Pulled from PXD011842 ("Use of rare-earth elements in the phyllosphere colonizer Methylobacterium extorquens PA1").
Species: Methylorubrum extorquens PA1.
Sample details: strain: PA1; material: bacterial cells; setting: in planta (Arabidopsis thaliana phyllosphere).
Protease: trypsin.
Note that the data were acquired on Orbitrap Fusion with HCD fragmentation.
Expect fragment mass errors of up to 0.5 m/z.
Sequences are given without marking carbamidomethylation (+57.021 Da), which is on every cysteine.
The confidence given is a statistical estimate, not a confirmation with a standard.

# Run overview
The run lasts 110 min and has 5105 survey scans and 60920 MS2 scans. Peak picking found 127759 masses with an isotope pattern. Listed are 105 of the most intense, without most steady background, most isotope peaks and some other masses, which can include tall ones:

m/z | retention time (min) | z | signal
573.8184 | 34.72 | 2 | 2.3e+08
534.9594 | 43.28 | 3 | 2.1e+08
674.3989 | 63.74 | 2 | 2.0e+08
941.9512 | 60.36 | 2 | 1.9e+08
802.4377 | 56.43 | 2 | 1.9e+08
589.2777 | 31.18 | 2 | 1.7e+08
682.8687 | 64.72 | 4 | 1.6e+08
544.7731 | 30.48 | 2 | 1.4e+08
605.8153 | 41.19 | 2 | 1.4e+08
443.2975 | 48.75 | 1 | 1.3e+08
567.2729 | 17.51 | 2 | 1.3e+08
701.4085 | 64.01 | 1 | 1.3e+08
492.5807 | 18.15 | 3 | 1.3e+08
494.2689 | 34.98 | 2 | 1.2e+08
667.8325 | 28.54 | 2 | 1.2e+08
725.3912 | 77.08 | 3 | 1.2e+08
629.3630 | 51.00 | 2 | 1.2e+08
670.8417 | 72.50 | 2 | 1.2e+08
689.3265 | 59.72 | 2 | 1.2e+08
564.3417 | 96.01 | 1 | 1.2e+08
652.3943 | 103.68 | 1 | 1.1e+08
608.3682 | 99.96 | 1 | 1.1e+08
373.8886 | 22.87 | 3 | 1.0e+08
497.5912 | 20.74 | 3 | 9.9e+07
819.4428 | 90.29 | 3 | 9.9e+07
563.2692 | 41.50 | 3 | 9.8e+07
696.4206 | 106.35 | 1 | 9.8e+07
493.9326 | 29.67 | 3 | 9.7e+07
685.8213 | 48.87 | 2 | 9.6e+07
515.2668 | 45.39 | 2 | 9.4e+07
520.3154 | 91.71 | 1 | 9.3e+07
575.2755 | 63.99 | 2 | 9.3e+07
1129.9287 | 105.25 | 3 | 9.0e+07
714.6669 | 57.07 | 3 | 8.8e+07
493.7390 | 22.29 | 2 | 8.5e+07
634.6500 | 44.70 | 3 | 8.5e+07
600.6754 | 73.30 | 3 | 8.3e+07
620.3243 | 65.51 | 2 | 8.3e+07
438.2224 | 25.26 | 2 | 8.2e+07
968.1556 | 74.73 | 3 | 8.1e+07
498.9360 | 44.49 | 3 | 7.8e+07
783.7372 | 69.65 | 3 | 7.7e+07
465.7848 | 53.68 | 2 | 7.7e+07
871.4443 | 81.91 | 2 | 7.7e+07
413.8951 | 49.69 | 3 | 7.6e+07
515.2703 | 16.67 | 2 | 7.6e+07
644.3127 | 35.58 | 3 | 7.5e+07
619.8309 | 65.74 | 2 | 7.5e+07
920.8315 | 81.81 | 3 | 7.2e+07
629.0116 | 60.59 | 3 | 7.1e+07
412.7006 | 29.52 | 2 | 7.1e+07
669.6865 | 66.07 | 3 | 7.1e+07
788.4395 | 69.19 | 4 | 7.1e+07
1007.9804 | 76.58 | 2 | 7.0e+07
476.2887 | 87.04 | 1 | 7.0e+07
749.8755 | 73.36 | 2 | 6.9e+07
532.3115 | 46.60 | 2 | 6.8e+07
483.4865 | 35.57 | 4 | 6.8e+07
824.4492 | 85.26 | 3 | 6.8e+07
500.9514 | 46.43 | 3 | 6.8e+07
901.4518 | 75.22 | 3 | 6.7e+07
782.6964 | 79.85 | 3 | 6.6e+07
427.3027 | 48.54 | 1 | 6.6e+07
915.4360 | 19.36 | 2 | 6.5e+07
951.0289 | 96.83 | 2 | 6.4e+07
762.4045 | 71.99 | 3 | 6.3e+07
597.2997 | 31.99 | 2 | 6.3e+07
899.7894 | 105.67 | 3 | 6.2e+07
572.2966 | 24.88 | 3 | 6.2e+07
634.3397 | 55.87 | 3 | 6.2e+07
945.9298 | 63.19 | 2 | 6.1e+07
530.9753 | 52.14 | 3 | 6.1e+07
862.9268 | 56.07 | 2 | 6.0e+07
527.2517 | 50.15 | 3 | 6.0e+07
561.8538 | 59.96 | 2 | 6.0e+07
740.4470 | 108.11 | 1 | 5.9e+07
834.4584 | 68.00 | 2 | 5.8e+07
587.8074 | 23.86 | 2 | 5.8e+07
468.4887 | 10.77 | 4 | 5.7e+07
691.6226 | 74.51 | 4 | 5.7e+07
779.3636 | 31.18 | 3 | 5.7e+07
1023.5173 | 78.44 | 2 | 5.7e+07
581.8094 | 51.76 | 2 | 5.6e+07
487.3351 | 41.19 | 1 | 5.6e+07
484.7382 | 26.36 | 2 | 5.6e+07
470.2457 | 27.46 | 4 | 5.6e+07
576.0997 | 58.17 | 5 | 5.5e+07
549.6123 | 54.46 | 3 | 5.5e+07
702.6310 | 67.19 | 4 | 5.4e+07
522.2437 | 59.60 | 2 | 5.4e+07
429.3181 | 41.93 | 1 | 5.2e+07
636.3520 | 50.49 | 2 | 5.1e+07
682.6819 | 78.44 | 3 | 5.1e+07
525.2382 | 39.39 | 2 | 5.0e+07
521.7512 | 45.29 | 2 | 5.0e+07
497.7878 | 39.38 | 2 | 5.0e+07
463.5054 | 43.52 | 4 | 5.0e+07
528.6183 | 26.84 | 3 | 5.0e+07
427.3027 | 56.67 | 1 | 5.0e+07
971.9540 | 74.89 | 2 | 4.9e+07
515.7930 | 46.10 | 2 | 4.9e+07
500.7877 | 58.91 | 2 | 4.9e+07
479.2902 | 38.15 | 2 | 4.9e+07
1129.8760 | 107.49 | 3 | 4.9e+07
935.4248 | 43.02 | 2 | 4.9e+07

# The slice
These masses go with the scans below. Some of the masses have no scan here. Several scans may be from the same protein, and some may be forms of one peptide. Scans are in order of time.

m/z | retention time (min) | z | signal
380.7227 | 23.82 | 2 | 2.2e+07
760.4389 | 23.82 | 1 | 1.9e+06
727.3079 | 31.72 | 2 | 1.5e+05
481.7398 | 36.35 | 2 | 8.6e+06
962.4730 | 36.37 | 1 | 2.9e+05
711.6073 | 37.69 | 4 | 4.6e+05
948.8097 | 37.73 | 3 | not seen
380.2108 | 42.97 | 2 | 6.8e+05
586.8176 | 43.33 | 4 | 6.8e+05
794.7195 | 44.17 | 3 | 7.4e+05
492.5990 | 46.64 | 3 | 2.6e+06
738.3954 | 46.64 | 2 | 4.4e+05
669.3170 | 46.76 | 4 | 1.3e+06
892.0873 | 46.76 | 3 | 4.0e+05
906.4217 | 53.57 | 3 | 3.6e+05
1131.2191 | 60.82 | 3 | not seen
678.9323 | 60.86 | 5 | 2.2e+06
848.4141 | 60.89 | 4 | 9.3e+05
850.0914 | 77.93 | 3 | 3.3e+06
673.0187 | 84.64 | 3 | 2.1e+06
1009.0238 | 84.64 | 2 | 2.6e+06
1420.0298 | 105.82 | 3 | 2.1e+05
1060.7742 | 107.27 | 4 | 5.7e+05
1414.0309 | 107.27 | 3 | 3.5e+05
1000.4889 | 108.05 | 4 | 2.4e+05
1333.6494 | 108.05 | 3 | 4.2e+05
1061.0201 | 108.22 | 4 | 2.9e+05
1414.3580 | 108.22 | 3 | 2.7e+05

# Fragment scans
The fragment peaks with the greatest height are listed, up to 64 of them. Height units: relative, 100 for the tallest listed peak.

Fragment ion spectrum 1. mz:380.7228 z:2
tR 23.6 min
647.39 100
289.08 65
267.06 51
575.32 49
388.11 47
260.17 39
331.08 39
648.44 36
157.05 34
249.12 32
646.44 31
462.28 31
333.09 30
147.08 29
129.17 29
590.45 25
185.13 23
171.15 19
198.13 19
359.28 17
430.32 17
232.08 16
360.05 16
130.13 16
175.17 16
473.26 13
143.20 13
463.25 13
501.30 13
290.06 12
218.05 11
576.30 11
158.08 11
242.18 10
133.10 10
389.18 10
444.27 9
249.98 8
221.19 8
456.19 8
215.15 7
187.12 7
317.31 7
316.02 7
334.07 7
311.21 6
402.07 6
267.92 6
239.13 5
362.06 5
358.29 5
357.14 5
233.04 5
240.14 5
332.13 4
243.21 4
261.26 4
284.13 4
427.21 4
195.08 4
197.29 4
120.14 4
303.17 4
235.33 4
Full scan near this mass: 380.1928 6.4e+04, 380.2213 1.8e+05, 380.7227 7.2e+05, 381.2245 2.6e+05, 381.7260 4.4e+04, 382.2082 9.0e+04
Peak assignments: y6 647.39 | y2 260.17 | b3 331.08 | y6 13C 648.44 | y1 147.08 | y1-H2O 129.17 | y5 590.45 | b2 171.15 | y3 359.28 | y4 430.32 | a5 473.26 | a2 143.20 | b5 501.30 | y2-H2O 242.18 | a3 303.17
Proposed peptides:
- IGCAVIK	confident, 99%
From: Superoxide dismutase [Cu-Zn] (KEC54_24115, A0AAX3WN25, Methylorubrum extorquens)

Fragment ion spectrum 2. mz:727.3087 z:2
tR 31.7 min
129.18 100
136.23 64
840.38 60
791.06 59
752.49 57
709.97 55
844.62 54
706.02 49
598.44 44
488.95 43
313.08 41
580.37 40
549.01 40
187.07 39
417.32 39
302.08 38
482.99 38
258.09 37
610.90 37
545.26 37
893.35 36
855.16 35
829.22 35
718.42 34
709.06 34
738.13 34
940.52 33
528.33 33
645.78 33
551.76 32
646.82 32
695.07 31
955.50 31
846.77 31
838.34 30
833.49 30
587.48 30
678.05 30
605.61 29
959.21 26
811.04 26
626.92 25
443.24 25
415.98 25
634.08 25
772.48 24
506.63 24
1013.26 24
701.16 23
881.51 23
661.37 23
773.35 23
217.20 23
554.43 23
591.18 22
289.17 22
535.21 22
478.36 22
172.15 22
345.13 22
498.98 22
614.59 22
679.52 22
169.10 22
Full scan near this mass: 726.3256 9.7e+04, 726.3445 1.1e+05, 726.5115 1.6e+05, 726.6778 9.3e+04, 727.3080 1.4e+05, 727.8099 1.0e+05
Peak assignments: no ion series assigned
Proposed peptides: unidentified

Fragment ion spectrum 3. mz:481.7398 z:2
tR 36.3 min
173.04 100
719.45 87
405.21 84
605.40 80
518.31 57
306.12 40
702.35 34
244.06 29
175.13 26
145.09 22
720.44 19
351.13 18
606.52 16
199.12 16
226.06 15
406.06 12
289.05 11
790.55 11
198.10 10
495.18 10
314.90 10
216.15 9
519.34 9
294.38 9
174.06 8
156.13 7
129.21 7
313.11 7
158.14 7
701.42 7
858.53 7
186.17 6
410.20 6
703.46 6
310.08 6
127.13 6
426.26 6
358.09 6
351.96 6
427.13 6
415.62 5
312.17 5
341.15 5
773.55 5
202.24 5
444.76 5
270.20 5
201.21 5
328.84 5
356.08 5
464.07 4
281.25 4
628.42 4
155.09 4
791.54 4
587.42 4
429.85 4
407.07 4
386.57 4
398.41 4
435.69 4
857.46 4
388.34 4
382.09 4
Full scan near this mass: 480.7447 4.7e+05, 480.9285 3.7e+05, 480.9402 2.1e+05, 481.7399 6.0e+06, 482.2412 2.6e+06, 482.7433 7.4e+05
Peak assignments: b2 173.04 | y6 719.45 | y3 405.21 | y5 605.40 | y4 518.31 | y2 306.12 | y6-NH3 702.35 | b3 244.06 | y1 175.13 | a2 145.09 | y6 13C 720.44 | y5 13C 606.52 | b3-H2O 226.06 | y3 13C 406.06 | y2-NH3 289.05 | y7 790.55 | a3 216.15 | y4 13C 519.34 | y5-H2O²⁺ 294.38 | y1-NH3 158.14 | y6-H2O 701.42 | y6-NH3 13C 703.46 | b4 358.09 | b4-NH3 341.15 | b2-H2O 155.09 | y7 13C 791.54 | y5-H2O 587.42
Proposed peptides:
- DGANSLVMR	confident, 99%
From: Superoxide dismutase [Cu-Zn] (KEC54_24115, A0AAX3WN25, Methylorubrum extorquens)

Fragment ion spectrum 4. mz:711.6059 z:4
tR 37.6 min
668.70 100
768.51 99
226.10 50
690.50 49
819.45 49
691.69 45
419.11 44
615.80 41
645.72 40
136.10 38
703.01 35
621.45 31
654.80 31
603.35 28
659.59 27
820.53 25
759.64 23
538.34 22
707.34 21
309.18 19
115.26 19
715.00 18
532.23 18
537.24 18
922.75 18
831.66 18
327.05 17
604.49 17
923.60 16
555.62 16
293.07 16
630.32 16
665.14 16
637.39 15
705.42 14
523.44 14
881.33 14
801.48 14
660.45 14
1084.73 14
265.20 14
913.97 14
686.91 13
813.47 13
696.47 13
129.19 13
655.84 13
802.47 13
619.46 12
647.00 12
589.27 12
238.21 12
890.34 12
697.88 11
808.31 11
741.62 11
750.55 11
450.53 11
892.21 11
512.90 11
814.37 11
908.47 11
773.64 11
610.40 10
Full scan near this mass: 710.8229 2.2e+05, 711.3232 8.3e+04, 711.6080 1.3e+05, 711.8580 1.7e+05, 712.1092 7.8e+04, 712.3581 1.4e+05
Peak assignments: b13²⁺ 668.70 | b16²⁺ 768.51 | y7 690.50 | y8 819.45 | y4 419.11 | immonium Y 136.10 | b19³⁺ 621.45 | y12²⁺ 654.80 | y6 603.35 | b16-H2O²⁺ 759.64 | b5-NH3 538.34 | parent-H2O⁴⁺ 707.34 | y5 532.23 | b5-H2O 537.24 | b7-H2O 705.42 | y1-H2O 129.19 | b16³⁺ 512.90
Proposed peptides:
- EAPKEPAPAKTESAGAPQTYESAITNGK	probable, 90%
From: Superoxide dismutase [Cu-Zn] (KEC54_24115, A0AAX3WN25, Methylorubrum extorquens)

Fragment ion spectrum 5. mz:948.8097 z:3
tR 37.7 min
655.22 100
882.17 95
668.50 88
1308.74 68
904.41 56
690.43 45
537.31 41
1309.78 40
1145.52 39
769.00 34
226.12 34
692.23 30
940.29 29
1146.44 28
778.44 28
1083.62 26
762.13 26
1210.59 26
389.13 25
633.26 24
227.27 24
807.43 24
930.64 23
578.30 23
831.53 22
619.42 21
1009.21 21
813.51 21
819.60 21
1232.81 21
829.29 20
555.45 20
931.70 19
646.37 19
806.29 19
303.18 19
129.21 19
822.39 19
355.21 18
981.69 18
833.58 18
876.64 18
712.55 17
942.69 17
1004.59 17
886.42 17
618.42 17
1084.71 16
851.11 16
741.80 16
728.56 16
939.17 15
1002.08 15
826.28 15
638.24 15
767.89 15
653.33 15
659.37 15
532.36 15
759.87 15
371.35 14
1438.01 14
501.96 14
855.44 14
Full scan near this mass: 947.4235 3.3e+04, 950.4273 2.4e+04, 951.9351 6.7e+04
Peak assignments: y12²⁺ 655.22 | y26³⁺ 882.17 | y12 1308.74 | y7 690.43 | b5-H2O 537.31 | y12 13C 1309.78 | y23²⁺ 1145.52 | y10 1083.62 | y8 819.60 | b5 555.45 | y1-H2O 129.21 | parent-H2O³⁺ 942.69 | y10 13C 1084.71 | y5 532.36
Proposed peptides:
- EAPKEPAPAKTESAGAPQTYESAITNGK as its M+1 isotope	probable, 90%
From: Superoxide dismutase [Cu-Zn] (KEC54_24115, A0AAX3WN25, Methylorubrum extorquens)

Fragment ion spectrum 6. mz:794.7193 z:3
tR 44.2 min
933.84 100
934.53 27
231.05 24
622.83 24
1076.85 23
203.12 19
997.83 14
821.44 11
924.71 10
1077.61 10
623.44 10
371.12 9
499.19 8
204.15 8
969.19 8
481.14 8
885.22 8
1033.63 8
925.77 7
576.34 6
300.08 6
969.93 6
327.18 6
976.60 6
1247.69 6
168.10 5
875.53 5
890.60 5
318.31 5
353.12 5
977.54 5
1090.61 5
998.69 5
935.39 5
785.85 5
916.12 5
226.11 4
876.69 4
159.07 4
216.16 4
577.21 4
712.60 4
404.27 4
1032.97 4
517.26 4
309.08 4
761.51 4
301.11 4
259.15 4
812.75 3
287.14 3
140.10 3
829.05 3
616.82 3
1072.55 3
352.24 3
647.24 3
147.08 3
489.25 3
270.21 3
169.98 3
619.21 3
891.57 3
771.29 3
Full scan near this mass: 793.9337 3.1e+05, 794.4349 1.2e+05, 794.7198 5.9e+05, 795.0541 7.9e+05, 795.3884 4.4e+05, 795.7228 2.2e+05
Peak assignments: y18²⁺ 933.84 | b2 231.05 | y18³⁺ 622.83 | y22²⁺ 1076.85 | a2 203.12 | y20²⁺ 997.83 | y18-H2O²⁺ 924.71 | b4-H2O 371.12 | b6-H2O 499.19 | y2 204.15 | y19²⁺ 969.19 | y6 576.34 | y10 976.60 | y13 1247.69 | y9 875.53 | y4 404.27 | b6 517.26 | y11-NH3 1072.55 | y1 147.08
Proposed peptides:
- TESAGAPQTYESAITNGKGDSIGK	confident, 99%
From: Superoxide dismutase [Cu-Zn] (KEC54_24115, A0AAX3WN25, Methylorubrum extorquens)

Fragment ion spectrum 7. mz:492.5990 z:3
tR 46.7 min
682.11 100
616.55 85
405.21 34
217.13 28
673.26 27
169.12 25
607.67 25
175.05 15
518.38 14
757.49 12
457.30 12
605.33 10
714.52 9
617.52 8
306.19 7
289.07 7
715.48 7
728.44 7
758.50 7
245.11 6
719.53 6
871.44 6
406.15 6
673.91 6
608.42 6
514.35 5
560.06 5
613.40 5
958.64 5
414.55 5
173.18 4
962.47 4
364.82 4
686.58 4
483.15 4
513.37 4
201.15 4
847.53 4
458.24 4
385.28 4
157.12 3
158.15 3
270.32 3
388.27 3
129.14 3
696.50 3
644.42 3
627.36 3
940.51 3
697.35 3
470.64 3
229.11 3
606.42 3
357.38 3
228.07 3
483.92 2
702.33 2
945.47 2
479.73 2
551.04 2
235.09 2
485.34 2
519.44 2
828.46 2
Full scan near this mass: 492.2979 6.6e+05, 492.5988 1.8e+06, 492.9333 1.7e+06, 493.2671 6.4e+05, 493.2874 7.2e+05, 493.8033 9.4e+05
Relative to scan 3, this peptide measures about 513.31 Da heavier. Recurring here: that scan's y1, y2, y3, y4, y5 and y6. Shifted by that mass: that scan's b3 to 757.49 (b7 here), b4 to 871.44 (b8 here).
Peak assignments: y12²⁺ 682.11 | y11²⁺ 616.55 | y3 405.21 | a2 217.13 | y12-NH3²⁺ or y12-H2O²⁺ 673.26 | y11-H2O²⁺ or y11-NH3²⁺ 607.67 | y1 175.05 | y4 518.38 | b7 757.49 | y5 605.33 | y2 306.19 | b7 13C 758.50 | b2 245.11 | y6 719.53 | b8 871.44 | y3 13C 406.15 | b4 514.35 | y9 962.47 | y8 847.53 | y1-H2O 157.12 | b9-H2O 940.51 | y5 13C 606.42 | b9²⁺ 479.73 | y4 13C 519.44
Proposed peptides:
- IMIRDGANSLVMR	confident, 99%
From: Superoxide dismutase [Cu-Zn] (KEC54_24115, A0AAX3WN25, Methylorubrum extorquens)

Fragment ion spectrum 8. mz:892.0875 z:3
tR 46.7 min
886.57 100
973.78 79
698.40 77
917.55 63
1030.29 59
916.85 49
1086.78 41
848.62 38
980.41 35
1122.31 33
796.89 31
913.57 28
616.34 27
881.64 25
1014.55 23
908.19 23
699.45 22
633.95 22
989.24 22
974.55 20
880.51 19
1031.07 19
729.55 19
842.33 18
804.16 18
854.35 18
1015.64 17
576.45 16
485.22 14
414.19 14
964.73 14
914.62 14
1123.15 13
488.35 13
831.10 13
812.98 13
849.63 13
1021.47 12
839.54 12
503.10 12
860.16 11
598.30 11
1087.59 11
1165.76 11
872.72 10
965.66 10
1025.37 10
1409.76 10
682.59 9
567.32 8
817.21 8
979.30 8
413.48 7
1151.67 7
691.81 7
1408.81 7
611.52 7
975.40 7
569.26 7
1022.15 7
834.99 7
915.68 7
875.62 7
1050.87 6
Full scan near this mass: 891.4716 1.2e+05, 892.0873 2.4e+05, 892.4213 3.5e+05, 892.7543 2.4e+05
Peak assignments: y19²⁺ 973.78 | y8 698.40 | y20²⁺ 1030.29 | y18²⁺ 916.85 | y21²⁺ 1086.78 | y17²⁺ 848.62 | y22²⁺ 1122.31 | y24³⁺ 796.89 | y10 913.57 | b7 616.34 | b17²⁺ 881.64 | y11 1014.55 | y8 13C 699.45 | y13²⁺ 633.95 | b19²⁺ 989.24 | b9 842.33 | y11 13C 1015.64 | y12²⁺ 576.45 | b6-H2O 485.22 | y10 13C 914.62 | y6 488.35 | b16²⁺ 831.10 | y16²⁺ 812.98 | y17-H2O²⁺ 839.54 | b6 503.10 | b7-H2O 598.30 | y23²⁺ 1165.76 | y12 1151.67 | b14 1408.81 | y25³⁺ 834.99
Proposed peptides:
- DGDGSALIIHANEDDHTSQPIGGAGAR	confident, 99%
From: Superoxide dismutase [Cu-Zn] (KEC54_24115, A0AAX3WN25, Methylorubrum extorquens)

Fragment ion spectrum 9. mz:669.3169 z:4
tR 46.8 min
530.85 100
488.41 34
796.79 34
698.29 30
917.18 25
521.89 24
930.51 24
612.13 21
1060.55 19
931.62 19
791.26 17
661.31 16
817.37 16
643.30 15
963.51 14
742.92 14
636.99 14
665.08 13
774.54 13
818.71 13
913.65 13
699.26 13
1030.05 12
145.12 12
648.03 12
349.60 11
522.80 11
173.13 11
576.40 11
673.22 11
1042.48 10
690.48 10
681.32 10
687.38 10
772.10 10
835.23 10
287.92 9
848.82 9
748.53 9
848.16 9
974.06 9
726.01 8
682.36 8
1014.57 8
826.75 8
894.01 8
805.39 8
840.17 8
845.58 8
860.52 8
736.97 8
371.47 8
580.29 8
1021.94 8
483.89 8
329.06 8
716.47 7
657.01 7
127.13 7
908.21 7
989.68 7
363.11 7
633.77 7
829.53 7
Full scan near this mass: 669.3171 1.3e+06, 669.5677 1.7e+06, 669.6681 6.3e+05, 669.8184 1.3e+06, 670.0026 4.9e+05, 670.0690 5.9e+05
Same neutral mass as scan 8, in a different charge state and at about the same time. Recurring here: that scan's y10, y11, y12²⁺, y13²⁺, y17²⁺, y18²⁺, y20²⁺ and y24³⁺.
Peak assignments: y6 488.41 | y24³⁺ 796.79 | y18²⁺ 917.18 | parent-H2O⁴⁺ 665.08 | y10 913.65 | y20²⁺ 1030.05 | a2 145.12 | b2 173.13 | y12²⁺ 576.40 | y20³⁺ 687.38 | y17²⁺ 848.82 | y11 1014.57 | y9 826.75 | y18-H2O²⁺ 908.21 | y13²⁺ 633.77
Proposed peptides:
- DGDGSALIIHANEDDHTSQPIGGAGAR	confident, 99%
From: Superoxide dismutase [Cu-Zn] (KEC54_24115, A0AAX3WN25, Methylorubrum extorquens)

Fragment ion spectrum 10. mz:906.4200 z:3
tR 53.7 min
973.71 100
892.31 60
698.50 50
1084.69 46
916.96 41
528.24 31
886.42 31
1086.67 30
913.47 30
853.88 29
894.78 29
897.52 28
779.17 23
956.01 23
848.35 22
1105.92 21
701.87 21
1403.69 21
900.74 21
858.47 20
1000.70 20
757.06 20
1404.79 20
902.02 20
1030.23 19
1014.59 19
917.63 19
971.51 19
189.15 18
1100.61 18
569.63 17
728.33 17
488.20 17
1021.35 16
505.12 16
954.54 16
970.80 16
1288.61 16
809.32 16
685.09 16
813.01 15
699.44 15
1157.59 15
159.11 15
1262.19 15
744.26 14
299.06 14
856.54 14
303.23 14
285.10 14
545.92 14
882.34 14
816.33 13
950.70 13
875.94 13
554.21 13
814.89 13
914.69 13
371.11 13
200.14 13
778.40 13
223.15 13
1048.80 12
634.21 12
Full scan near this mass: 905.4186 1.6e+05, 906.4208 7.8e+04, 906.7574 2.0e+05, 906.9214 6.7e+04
Relative to scan 8, this peptide measures about 43.00 Da heavier. Recurring here: that scan's y10, y11, y13²⁺, y16²⁺, y18²⁺, y19²⁺, y20²⁺ and y21²⁺.
Peak assignments: y19²⁺ 973.71 | y8 698.50 | y18²⁺ 916.96 | b6-H2O 528.24 | y21²⁺ 1086.67 | y10 913.47 | y26³⁺ 853.88 | parent-H2O³⁺ 900.74 | y20²⁺ 1030.23 | y11 1014.59 | y6 488.20 | y16²⁺ 813.01 | y8 13C 699.44 | b1 159.11 | b21³⁺ or a8 744.26 | y3 303.23 | y3-H2O 285.10 | y13²⁺ 634.21
Proposed peptides:
- (carb)-DGDGSALIIHANEDDHTSQPIGGAGAR	possible, 50%
- other	possible, 50%
From: Superoxide dismutase [Cu-Zn] (KEC54_24115, A0AAX3WN25, Methylorubrum extorquens), if the peptide is right

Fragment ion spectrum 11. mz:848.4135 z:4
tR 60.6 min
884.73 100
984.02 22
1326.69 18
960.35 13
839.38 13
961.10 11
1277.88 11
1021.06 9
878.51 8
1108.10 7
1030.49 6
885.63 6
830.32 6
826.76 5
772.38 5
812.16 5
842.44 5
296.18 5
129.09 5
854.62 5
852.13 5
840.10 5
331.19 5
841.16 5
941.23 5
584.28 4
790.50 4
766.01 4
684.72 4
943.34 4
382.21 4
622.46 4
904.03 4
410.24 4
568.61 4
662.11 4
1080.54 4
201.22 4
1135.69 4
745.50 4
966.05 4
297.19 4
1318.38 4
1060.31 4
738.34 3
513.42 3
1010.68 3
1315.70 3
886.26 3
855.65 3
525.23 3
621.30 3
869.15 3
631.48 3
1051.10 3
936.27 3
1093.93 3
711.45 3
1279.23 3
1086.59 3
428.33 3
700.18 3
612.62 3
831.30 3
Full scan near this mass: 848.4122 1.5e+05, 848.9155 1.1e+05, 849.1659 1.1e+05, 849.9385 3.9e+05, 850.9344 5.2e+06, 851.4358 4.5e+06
Peak assignments: y23³⁺ or b17²⁺ 884.73 | y27³⁺ 984.02 | y26³⁺ 960.35 | y22²⁺ 1277.88 | b3-H2O 296.18 | y1-H2O 129.09 | b2 201.22 | b5 513.42 | y17²⁺ 1010.68 | y11 1315.70
Proposed peptides:
- LSIQAGGLPPGWHGIHFHAVGDCSDTEKFEK	probable, 90%
From: Superoxide dismutase [Cu-Zn] (KEC54_24115, A0AAX3WN25, Methylorubrum extorquens)

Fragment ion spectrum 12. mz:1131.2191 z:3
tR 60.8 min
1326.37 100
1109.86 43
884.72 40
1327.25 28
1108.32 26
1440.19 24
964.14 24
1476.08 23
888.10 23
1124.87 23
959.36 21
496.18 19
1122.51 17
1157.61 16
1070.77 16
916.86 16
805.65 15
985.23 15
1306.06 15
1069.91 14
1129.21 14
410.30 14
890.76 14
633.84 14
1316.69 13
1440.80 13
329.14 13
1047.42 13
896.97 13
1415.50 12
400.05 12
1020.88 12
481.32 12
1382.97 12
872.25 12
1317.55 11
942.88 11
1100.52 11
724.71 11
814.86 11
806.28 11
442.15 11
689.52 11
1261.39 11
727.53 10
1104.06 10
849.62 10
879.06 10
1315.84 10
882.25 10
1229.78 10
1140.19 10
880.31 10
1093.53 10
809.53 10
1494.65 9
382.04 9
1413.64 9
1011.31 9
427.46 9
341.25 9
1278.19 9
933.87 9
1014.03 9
Peak assignments: y23²⁺ 1326.37 | y23³⁺ or b17²⁺ 884.72 | b25²⁺ 1306.06 | y24²⁺ 1382.97 | b4 442.15 | y30³⁺ 1093.53 | a9 809.53
Proposed peptides:
- LSIQAGGLPPGWHGIHFHAVGDCSDTEKFEK as its M+1 isotope	unlikely, 35%
- other	likely, 65%
From: Superoxide dismutase [Cu-Zn] (KEC54_24115, A0AAX3WN25, Methylorubrum extorquens), if the peptide is right

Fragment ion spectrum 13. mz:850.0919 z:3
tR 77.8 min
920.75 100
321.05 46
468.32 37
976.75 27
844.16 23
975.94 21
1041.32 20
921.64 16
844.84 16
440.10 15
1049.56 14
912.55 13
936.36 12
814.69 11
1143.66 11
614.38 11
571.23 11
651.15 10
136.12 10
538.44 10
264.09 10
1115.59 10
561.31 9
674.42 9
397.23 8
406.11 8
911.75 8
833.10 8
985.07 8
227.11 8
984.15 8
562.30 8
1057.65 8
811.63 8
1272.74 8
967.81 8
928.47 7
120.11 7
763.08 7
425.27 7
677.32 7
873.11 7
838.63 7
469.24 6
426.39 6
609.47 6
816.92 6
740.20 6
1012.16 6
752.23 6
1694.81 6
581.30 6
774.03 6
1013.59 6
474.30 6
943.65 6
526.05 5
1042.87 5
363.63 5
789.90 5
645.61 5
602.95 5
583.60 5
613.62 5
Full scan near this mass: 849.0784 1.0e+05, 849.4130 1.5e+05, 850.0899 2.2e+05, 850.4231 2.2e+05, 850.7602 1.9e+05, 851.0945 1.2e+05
Peak assignments: no ion series assigned
Proposed peptides: no peptide assigned

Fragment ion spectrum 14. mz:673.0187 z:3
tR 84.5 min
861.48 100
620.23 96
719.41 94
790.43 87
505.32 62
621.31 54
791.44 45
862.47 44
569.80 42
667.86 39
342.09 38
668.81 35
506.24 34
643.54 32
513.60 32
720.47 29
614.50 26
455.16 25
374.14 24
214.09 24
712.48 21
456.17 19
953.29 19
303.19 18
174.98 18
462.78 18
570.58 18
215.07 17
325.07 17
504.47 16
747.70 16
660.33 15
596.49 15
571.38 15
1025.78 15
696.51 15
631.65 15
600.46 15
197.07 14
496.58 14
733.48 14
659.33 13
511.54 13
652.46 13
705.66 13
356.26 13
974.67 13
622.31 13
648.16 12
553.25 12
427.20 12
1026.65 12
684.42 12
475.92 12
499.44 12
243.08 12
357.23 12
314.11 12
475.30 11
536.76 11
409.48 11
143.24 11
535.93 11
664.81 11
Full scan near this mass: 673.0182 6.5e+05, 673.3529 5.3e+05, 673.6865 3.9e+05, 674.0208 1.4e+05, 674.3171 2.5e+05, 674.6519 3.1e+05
Peak assignments: y8 861.48 | y5 620.23 | y6 719.41 | y7 790.43 | y4 505.32 | y7 13C 791.44 | y8 13C 862.47 | b11-H2O²⁺ 569.80 | b3 342.09 | b10-H2O²⁺ 513.60 | y6 13C 720.47 | b12²⁺ 614.50 | b4 455.16 | y3 374.14 | b2 214.09 | b7 712.48 | y2 303.19 | y1 174.98 | b3-NH3 325.07 | b2-NH3 197.07 | y3-H2O 356.26 | y9 974.67 | a3 314.11
Proposed peptides:
- VNQIGSLTETLAAVDMAQR	confident, 99%
From: Enolase (eno, A9W6G9, Methylorubrum extorquens)

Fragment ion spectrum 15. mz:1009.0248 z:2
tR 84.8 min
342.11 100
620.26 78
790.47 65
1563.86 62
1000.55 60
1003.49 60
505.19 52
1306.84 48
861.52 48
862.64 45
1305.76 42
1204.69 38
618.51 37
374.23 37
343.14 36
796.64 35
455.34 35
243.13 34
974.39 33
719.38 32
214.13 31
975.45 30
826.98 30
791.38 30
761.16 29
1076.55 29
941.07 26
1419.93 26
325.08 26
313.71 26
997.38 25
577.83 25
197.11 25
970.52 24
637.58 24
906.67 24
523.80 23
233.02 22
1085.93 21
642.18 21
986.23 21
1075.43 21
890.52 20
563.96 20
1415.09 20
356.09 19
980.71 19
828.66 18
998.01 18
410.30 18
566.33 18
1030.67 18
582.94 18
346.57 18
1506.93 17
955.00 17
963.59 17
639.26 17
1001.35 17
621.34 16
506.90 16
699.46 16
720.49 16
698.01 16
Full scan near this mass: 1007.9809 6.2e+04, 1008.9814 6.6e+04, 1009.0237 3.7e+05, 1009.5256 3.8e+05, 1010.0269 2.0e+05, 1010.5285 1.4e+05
Same neutral mass as scan 14, at another charge and at about the same time. Recurring here: that scan's b4, y3, y4, y5, y6, y7, y8 and y9.
Peak assignments: b3 342.11 | y5 620.26 | y7 790.47 | y4 505.19 | y8 861.52 | y12 1305.76 | y11 1204.69 | y3 374.23 | b4 455.34 | y9 974.39 | y6 719.38 | b2 214.13 | y7 13C 791.38 | b3-NH3 325.08 | b2-NH3 197.11 | y10 1075.43 | y3-H2O 356.09 | y5 13C 621.34 | y6 13C 720.49
Proposed peptides:
- VNQIGSLTETLAAVDMAQR	confident, 99%
From: Enolase (eno, A9W6G9, Methylorubrum extorquens)

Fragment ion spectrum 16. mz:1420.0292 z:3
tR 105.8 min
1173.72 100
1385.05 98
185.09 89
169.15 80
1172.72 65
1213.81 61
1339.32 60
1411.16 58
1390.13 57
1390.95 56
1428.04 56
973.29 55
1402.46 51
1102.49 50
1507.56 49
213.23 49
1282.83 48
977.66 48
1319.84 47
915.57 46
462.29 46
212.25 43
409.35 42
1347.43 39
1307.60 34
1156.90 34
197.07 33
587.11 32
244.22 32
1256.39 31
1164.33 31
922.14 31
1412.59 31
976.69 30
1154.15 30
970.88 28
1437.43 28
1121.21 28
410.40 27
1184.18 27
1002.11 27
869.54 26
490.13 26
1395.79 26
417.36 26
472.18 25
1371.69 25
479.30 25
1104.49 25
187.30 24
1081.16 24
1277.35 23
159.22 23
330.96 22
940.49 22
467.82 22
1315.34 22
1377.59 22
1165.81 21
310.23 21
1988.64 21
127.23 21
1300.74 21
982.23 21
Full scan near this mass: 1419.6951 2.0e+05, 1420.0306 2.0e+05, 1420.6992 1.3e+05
Peak assignments: a2 185.09 | y12 1172.72 | y22²⁺ 1213.81 | b2 213.23 | y18²⁺ or b9-H2O 977.66 | y13 1319.84 | b4 409.35 | y12²⁺ 587.11 | y10 976.69 | y6²⁺ 330.96 | b3 310.23
Proposed peptides:
- VLPVPMMNIVNGGAHADNPIDFQEFMVM(ox)PVGATSLSDAVR as its M+2 isotope	unlikely, 15%
- VLPVPMMNIVNGGAHADNPIDFQEFM(ox)VMPVGATSLSDAVR as its M+2 isotope	unlikely, 10%
- other	likely, 75%
Positional isomers that this scan does not fully resolve.
From: Enolase (eno, A9W6G9, Methylorubrum extorquens), if the peptide is right

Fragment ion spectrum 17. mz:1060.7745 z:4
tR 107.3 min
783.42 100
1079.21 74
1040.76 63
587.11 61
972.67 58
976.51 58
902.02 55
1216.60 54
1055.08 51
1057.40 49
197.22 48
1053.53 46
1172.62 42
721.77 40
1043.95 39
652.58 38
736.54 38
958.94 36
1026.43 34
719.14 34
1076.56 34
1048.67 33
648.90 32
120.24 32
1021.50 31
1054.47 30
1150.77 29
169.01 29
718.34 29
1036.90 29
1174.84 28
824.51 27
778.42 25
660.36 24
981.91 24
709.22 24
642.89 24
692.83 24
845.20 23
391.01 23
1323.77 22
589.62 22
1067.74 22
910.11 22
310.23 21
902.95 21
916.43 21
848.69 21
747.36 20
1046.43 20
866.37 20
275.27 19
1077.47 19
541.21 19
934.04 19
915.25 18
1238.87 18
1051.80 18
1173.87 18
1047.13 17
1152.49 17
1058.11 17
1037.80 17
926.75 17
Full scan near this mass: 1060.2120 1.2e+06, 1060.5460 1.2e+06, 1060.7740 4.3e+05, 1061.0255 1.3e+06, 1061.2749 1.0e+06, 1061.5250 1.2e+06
Peak assignments: y12²⁺ 587.11 | y10 976.51 | b23²⁺ 1216.60 | y12 1172.62 | y13²⁺ 652.58 | immonium F 120.24 | b20²⁺ 1021.50 | y6 660.36 | b3 310.23 | b18²⁺ 916.43 | y8 848.69 | y7 747.36 | b22²⁺ or y33-H2O³⁺ 1152.49
Proposed peptides:
- VLPVPMMNIVNGGAHADNPIDFQEFMVMPVGATSLSDAVR	probable, 90%
From: Enolase (eno, A9W6G9, Methylorubrum extorquens)

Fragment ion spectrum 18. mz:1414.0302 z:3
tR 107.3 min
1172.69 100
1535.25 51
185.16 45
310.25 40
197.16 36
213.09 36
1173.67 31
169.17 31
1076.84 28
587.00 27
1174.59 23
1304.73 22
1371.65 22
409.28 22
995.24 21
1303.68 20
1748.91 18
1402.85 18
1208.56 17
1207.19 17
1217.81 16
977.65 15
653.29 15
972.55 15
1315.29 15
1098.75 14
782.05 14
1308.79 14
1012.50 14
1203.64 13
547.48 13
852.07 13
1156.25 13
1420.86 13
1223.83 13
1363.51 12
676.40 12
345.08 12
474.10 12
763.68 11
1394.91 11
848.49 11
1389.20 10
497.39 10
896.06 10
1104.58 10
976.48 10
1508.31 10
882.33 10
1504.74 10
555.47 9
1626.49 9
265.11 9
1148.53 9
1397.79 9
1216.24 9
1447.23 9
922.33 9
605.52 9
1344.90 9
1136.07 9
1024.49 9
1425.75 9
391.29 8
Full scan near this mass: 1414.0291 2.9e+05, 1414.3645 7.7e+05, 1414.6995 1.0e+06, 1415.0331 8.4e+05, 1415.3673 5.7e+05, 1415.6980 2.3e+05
The same neutral mass as scan 17, at another charge and at about the same time. Shared peaks include scan 17's b3, b23²⁺, y8, y10, y12 and y12²⁺.
Peak assignments: y12 1172.69 | a2 185.16 | b3 310.25 | b2 213.09 | y12 13C 1173.67 | y12²⁺ 587.00 | b13-H2O 1304.73 | b4 409.28 | y13 1303.68 | y14 1402.85 | b11 1208.56 | b23-H2O²⁺ 1207.19 | b9-H2O 977.65 | y5 547.48 | y3 345.08 | y8 848.49 | y10 976.48 | b8 882.33 | b23²⁺ 1216.24 | b4-H2O 391.29
Proposed peptides:
- VLPVPMMNIVNGGAHADNPIDFQEFMVMPVGATSLSDAVR	probable, 90%
From: Enolase (eno, A9W6G9, Methylorubrum extorquens)

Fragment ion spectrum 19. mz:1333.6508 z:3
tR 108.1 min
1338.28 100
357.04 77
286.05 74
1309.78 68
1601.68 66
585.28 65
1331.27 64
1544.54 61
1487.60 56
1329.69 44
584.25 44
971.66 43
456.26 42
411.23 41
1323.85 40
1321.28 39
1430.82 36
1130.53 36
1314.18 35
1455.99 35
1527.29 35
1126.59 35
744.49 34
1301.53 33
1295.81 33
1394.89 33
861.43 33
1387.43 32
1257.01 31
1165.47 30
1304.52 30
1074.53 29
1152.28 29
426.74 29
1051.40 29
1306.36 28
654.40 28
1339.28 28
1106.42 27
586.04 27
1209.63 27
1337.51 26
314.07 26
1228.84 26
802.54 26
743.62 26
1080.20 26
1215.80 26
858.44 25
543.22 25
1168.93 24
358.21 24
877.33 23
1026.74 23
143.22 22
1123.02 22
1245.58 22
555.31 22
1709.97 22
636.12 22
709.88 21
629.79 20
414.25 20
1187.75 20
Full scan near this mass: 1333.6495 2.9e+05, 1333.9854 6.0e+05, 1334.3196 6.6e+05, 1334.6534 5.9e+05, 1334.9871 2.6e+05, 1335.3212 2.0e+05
Peak assignments: b4 357.04 | b3 286.05 | y15 1601.68 | y5 585.28 | y29²⁺ 1487.60 | b6 584.25 | y9 971.66 | b5 456.26 | b25²⁺ 1257.01 | b7-NH3 or b13-H2O²⁺ 654.40 | y26²⁺ 1337.51 | y8 858.44 | b4 13C 358.21
Proposed peptides:
- AVDAVQSEILDAIGGMDAEDQVAVDEAMIALDGTPNKAR	probable, 90%
From: Enolase (eno, A9W6G9, Methylorubrum extorquens)

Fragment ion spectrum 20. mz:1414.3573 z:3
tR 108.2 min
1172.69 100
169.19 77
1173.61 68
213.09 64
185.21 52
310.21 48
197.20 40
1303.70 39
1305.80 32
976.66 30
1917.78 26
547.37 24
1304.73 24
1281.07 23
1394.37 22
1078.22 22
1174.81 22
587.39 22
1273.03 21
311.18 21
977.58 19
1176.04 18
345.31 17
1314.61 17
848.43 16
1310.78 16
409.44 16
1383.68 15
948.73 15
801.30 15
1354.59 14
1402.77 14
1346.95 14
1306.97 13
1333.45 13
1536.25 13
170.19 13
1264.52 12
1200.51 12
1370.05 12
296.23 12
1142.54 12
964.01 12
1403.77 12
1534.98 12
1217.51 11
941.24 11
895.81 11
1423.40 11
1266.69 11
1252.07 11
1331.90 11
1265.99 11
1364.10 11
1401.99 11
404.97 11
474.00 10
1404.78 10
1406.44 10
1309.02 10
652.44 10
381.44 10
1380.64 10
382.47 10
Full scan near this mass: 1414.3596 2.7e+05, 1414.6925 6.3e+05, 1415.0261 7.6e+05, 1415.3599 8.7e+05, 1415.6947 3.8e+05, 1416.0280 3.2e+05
Against scan 17, this peptide measures about 0.98 Da heavier. Recurring here: scan 17's b3, y8, y10, y12 and y13²⁺.
Peak assignments: y12 1172.69 | y12 13C 1173.61 | b2 213.09 | a2 185.21 | b3 310.21 | y13 1303.70 | y10 976.66 | y5 547.37 | y13 13C 1304.73 | b24²⁺ 1281.07 | y3 345.31 | y8 848.43 | b4 409.44 | b25²⁺ 1354.59 | y14 1402.77 | y14 13C 1403.77 | b12 1266.69 | y13²⁺ 652.44
Proposed peptides:
- VLPVPMMNIVN(deam)GGAHADNPIDFQEFMVMPVGATSLSDAVR	likely, 65%
- VLPVPMMNIVNGGAHADN(deam)PIDFQEFMVMPVGATSLSDAVR	unlikely, 10%
- VLPVPMMNIVNGGAHADNPIDFQ(deam)EFMVMPVGATSLSDAVR	unlikely, 5%
- other	unlikely, 20%
Positional isomers that this scan does not fully resolve.
From: Enolase (eno, A9W6G9, Methylorubrum extorquens)

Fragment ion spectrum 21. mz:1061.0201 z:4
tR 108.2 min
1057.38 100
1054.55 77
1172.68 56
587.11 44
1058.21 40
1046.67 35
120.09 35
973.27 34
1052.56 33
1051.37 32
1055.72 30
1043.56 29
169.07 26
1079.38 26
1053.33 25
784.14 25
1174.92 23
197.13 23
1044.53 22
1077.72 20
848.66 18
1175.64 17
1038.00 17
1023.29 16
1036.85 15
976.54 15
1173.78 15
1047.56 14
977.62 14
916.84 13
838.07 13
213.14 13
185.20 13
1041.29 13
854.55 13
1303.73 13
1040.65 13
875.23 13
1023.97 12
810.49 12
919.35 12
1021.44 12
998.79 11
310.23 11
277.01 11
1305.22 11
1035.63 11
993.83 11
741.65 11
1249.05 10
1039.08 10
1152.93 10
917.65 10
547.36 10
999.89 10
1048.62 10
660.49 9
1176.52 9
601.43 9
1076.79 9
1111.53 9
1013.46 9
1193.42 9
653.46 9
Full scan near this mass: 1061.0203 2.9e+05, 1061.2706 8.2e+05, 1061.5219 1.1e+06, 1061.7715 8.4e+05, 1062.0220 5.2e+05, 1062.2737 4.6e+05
Against scan 17, the neutral mass is about 0.98 Da heavier. The peaks in common include scan 17's b3, b20²⁺, y6, y8, y10, y12 and y12²⁺.
Peak assignments: y12 1172.68 | y12²⁺ 587.11 | immonium F 120.09 | b21²⁺ 1079.38 | y8 848.66 | y10 976.54 | y12 13C 1173.78 | b2 213.14 | a2 185.20 | y13 1303.73 | y9 919.35 | b20²⁺ 1021.44 | b3 310.23 | y5 547.36 | y6 660.49
Proposed peptides:
- VLPVPMMNIVN(deam)GGAHADNPIDFQEFMVMPVGATSLSDAVR	possible, 60%
- VLPVPMMNIVNGGAHADN(deam)PIDFQEFMVMPVGATSLSDAVR	unlikely, 15%
- VLPVPMMN(deam)IVNGGAHADNPIDFQEFMVMPVGATSLSDAVR	unlikely, 5%
- other	unlikely, 20%
Positional isomers that this scan does not fully resolve.
From: Enolase (eno, A9W6G9, Methylorubrum extorquens), if the peptide is right

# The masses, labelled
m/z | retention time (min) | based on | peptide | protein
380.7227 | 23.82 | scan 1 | IGCAVIK | Superoxide dismutase [Cu-Zn] (A0AAX3WN25)
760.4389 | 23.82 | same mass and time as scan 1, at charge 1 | IGCAVIK | Superoxide dismutase [Cu-Zn] (A0AAX3WN25)
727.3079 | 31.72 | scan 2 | unlabelled | -
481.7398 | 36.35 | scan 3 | DGANSLVMR | Superoxide dismutase [Cu-Zn] (A0AAX3WN25)
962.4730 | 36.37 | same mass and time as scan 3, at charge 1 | DGANSLVMR | Superoxide dismutase [Cu-Zn] (A0AAX3WN25)
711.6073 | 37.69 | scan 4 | EAPKEPAPAKTESAGAPQTYESAITNGK | Superoxide dismutase [Cu-Zn] (A0AAX3WN25)
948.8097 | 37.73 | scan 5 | EAPKEPAPAKTESAGAPQTYESAITNGK as its M+1 isotope | Superoxide dismutase [Cu-Zn] (A0AAX3WN25)
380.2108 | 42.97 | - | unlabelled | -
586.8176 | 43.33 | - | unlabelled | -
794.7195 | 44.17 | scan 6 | TESAGAPQTYESAITNGKGDSIGK | Superoxide dismutase [Cu-Zn] (A0AAX3WN25)
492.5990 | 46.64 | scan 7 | IMIRDGANSLVMR | Superoxide dismutase [Cu-Zn] (A0AAX3WN25)
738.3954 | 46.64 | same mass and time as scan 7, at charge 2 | IMIRDGANSLVMR | Superoxide dismutase [Cu-Zn] (A0AAX3WN25)
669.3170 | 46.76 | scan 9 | DGDGSALIIHANEDDHTSQPIGGAGAR | Superoxide dismutase [Cu-Zn] (A0AAX3WN25)
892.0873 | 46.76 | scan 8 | DGDGSALIIHANEDDHTSQPIGGAGAR | Superoxide dismutase [Cu-Zn] (A0AAX3WN25)
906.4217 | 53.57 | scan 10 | (carb)-DGDGSALIIHANEDDHTSQPIGGAGAR (uncertain) | Superoxide dismutase [Cu-Zn] (A0AAX3WN25), if the peptide is right
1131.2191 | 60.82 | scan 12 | LSIQAGGLPPGWHGIHFHAVGDCSDTEKFEK as its M+1 isotope (only a guess) | Superoxide dismutase [Cu-Zn] (A0AAX3WN25), if the peptide is right
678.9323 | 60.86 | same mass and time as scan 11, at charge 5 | LSIQAGGLPPGWHGIHFHAVGDCSDTEKFEK | Superoxide dismutase [Cu-Zn] (A0AAX3WN25)
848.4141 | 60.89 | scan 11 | LSIQAGGLPPGWHGIHFHAVGDCSDTEKFEK | Superoxide dismutase [Cu-Zn] (A0AAX3WN25)
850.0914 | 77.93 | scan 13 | unlabelled | -
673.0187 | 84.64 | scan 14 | VNQIGSLTETLAAVDMAQR | eno
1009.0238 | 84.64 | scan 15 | VNQIGSLTETLAAVDMAQR | eno
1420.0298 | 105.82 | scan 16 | VLPVPMMNIVNGGAHADNPIDFQEFMVM(ox)PVGATSLSDAVR as its M+2 isotope (only a guess) | eno, if the peptide is right
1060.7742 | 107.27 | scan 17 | VLPVPMMNIVNGGAHADNPIDFQEFMVMPVGATSLSDAVR | eno
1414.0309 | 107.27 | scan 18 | VLPVPMMNIVNGGAHADNPIDFQEFMVMPVGATSLSDAVR | eno
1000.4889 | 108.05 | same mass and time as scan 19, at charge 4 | AVDAVQSEILDAIGGMDAEDQVAVDEAMIALDGTPNKAR | eno
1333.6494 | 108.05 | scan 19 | AVDAVQSEILDAIGGMDAEDQVAVDEAMIALDGTPNKAR | eno
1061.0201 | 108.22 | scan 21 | VLPVPMMNIVN(deam)GGAHADNPIDFQEFMVMPVGATSLSDAVR (uncertain) | eno, if the peptide is right
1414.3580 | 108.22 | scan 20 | VLPVPMMNIVN(deam)GGAHADNPIDFQEFMVMPVGATSLSDAVR (site uncertain) | eno

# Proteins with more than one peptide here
- Scans 1, 3, 4, 5, 6, 7, 8, 9 and 11: 7 peptides of Superoxide dismutase [Cu-Zn] (KEC54_24115, A0AAX3WN25, Methylorubrum extorquens). These scans cover residues 37-114 and 168-201 of its 201 residues. Scans 10 and 12 may belong here too.
- Scans 14, 15, 17, 18, 19 and 20: 3 peptides of Enolase (eno, A9W6G9, Methylorubrum extorquens). These scans cover residues 67-105, 141-180 and 338-356 of its 429 residues. Scans 16 and 21 may belong here too.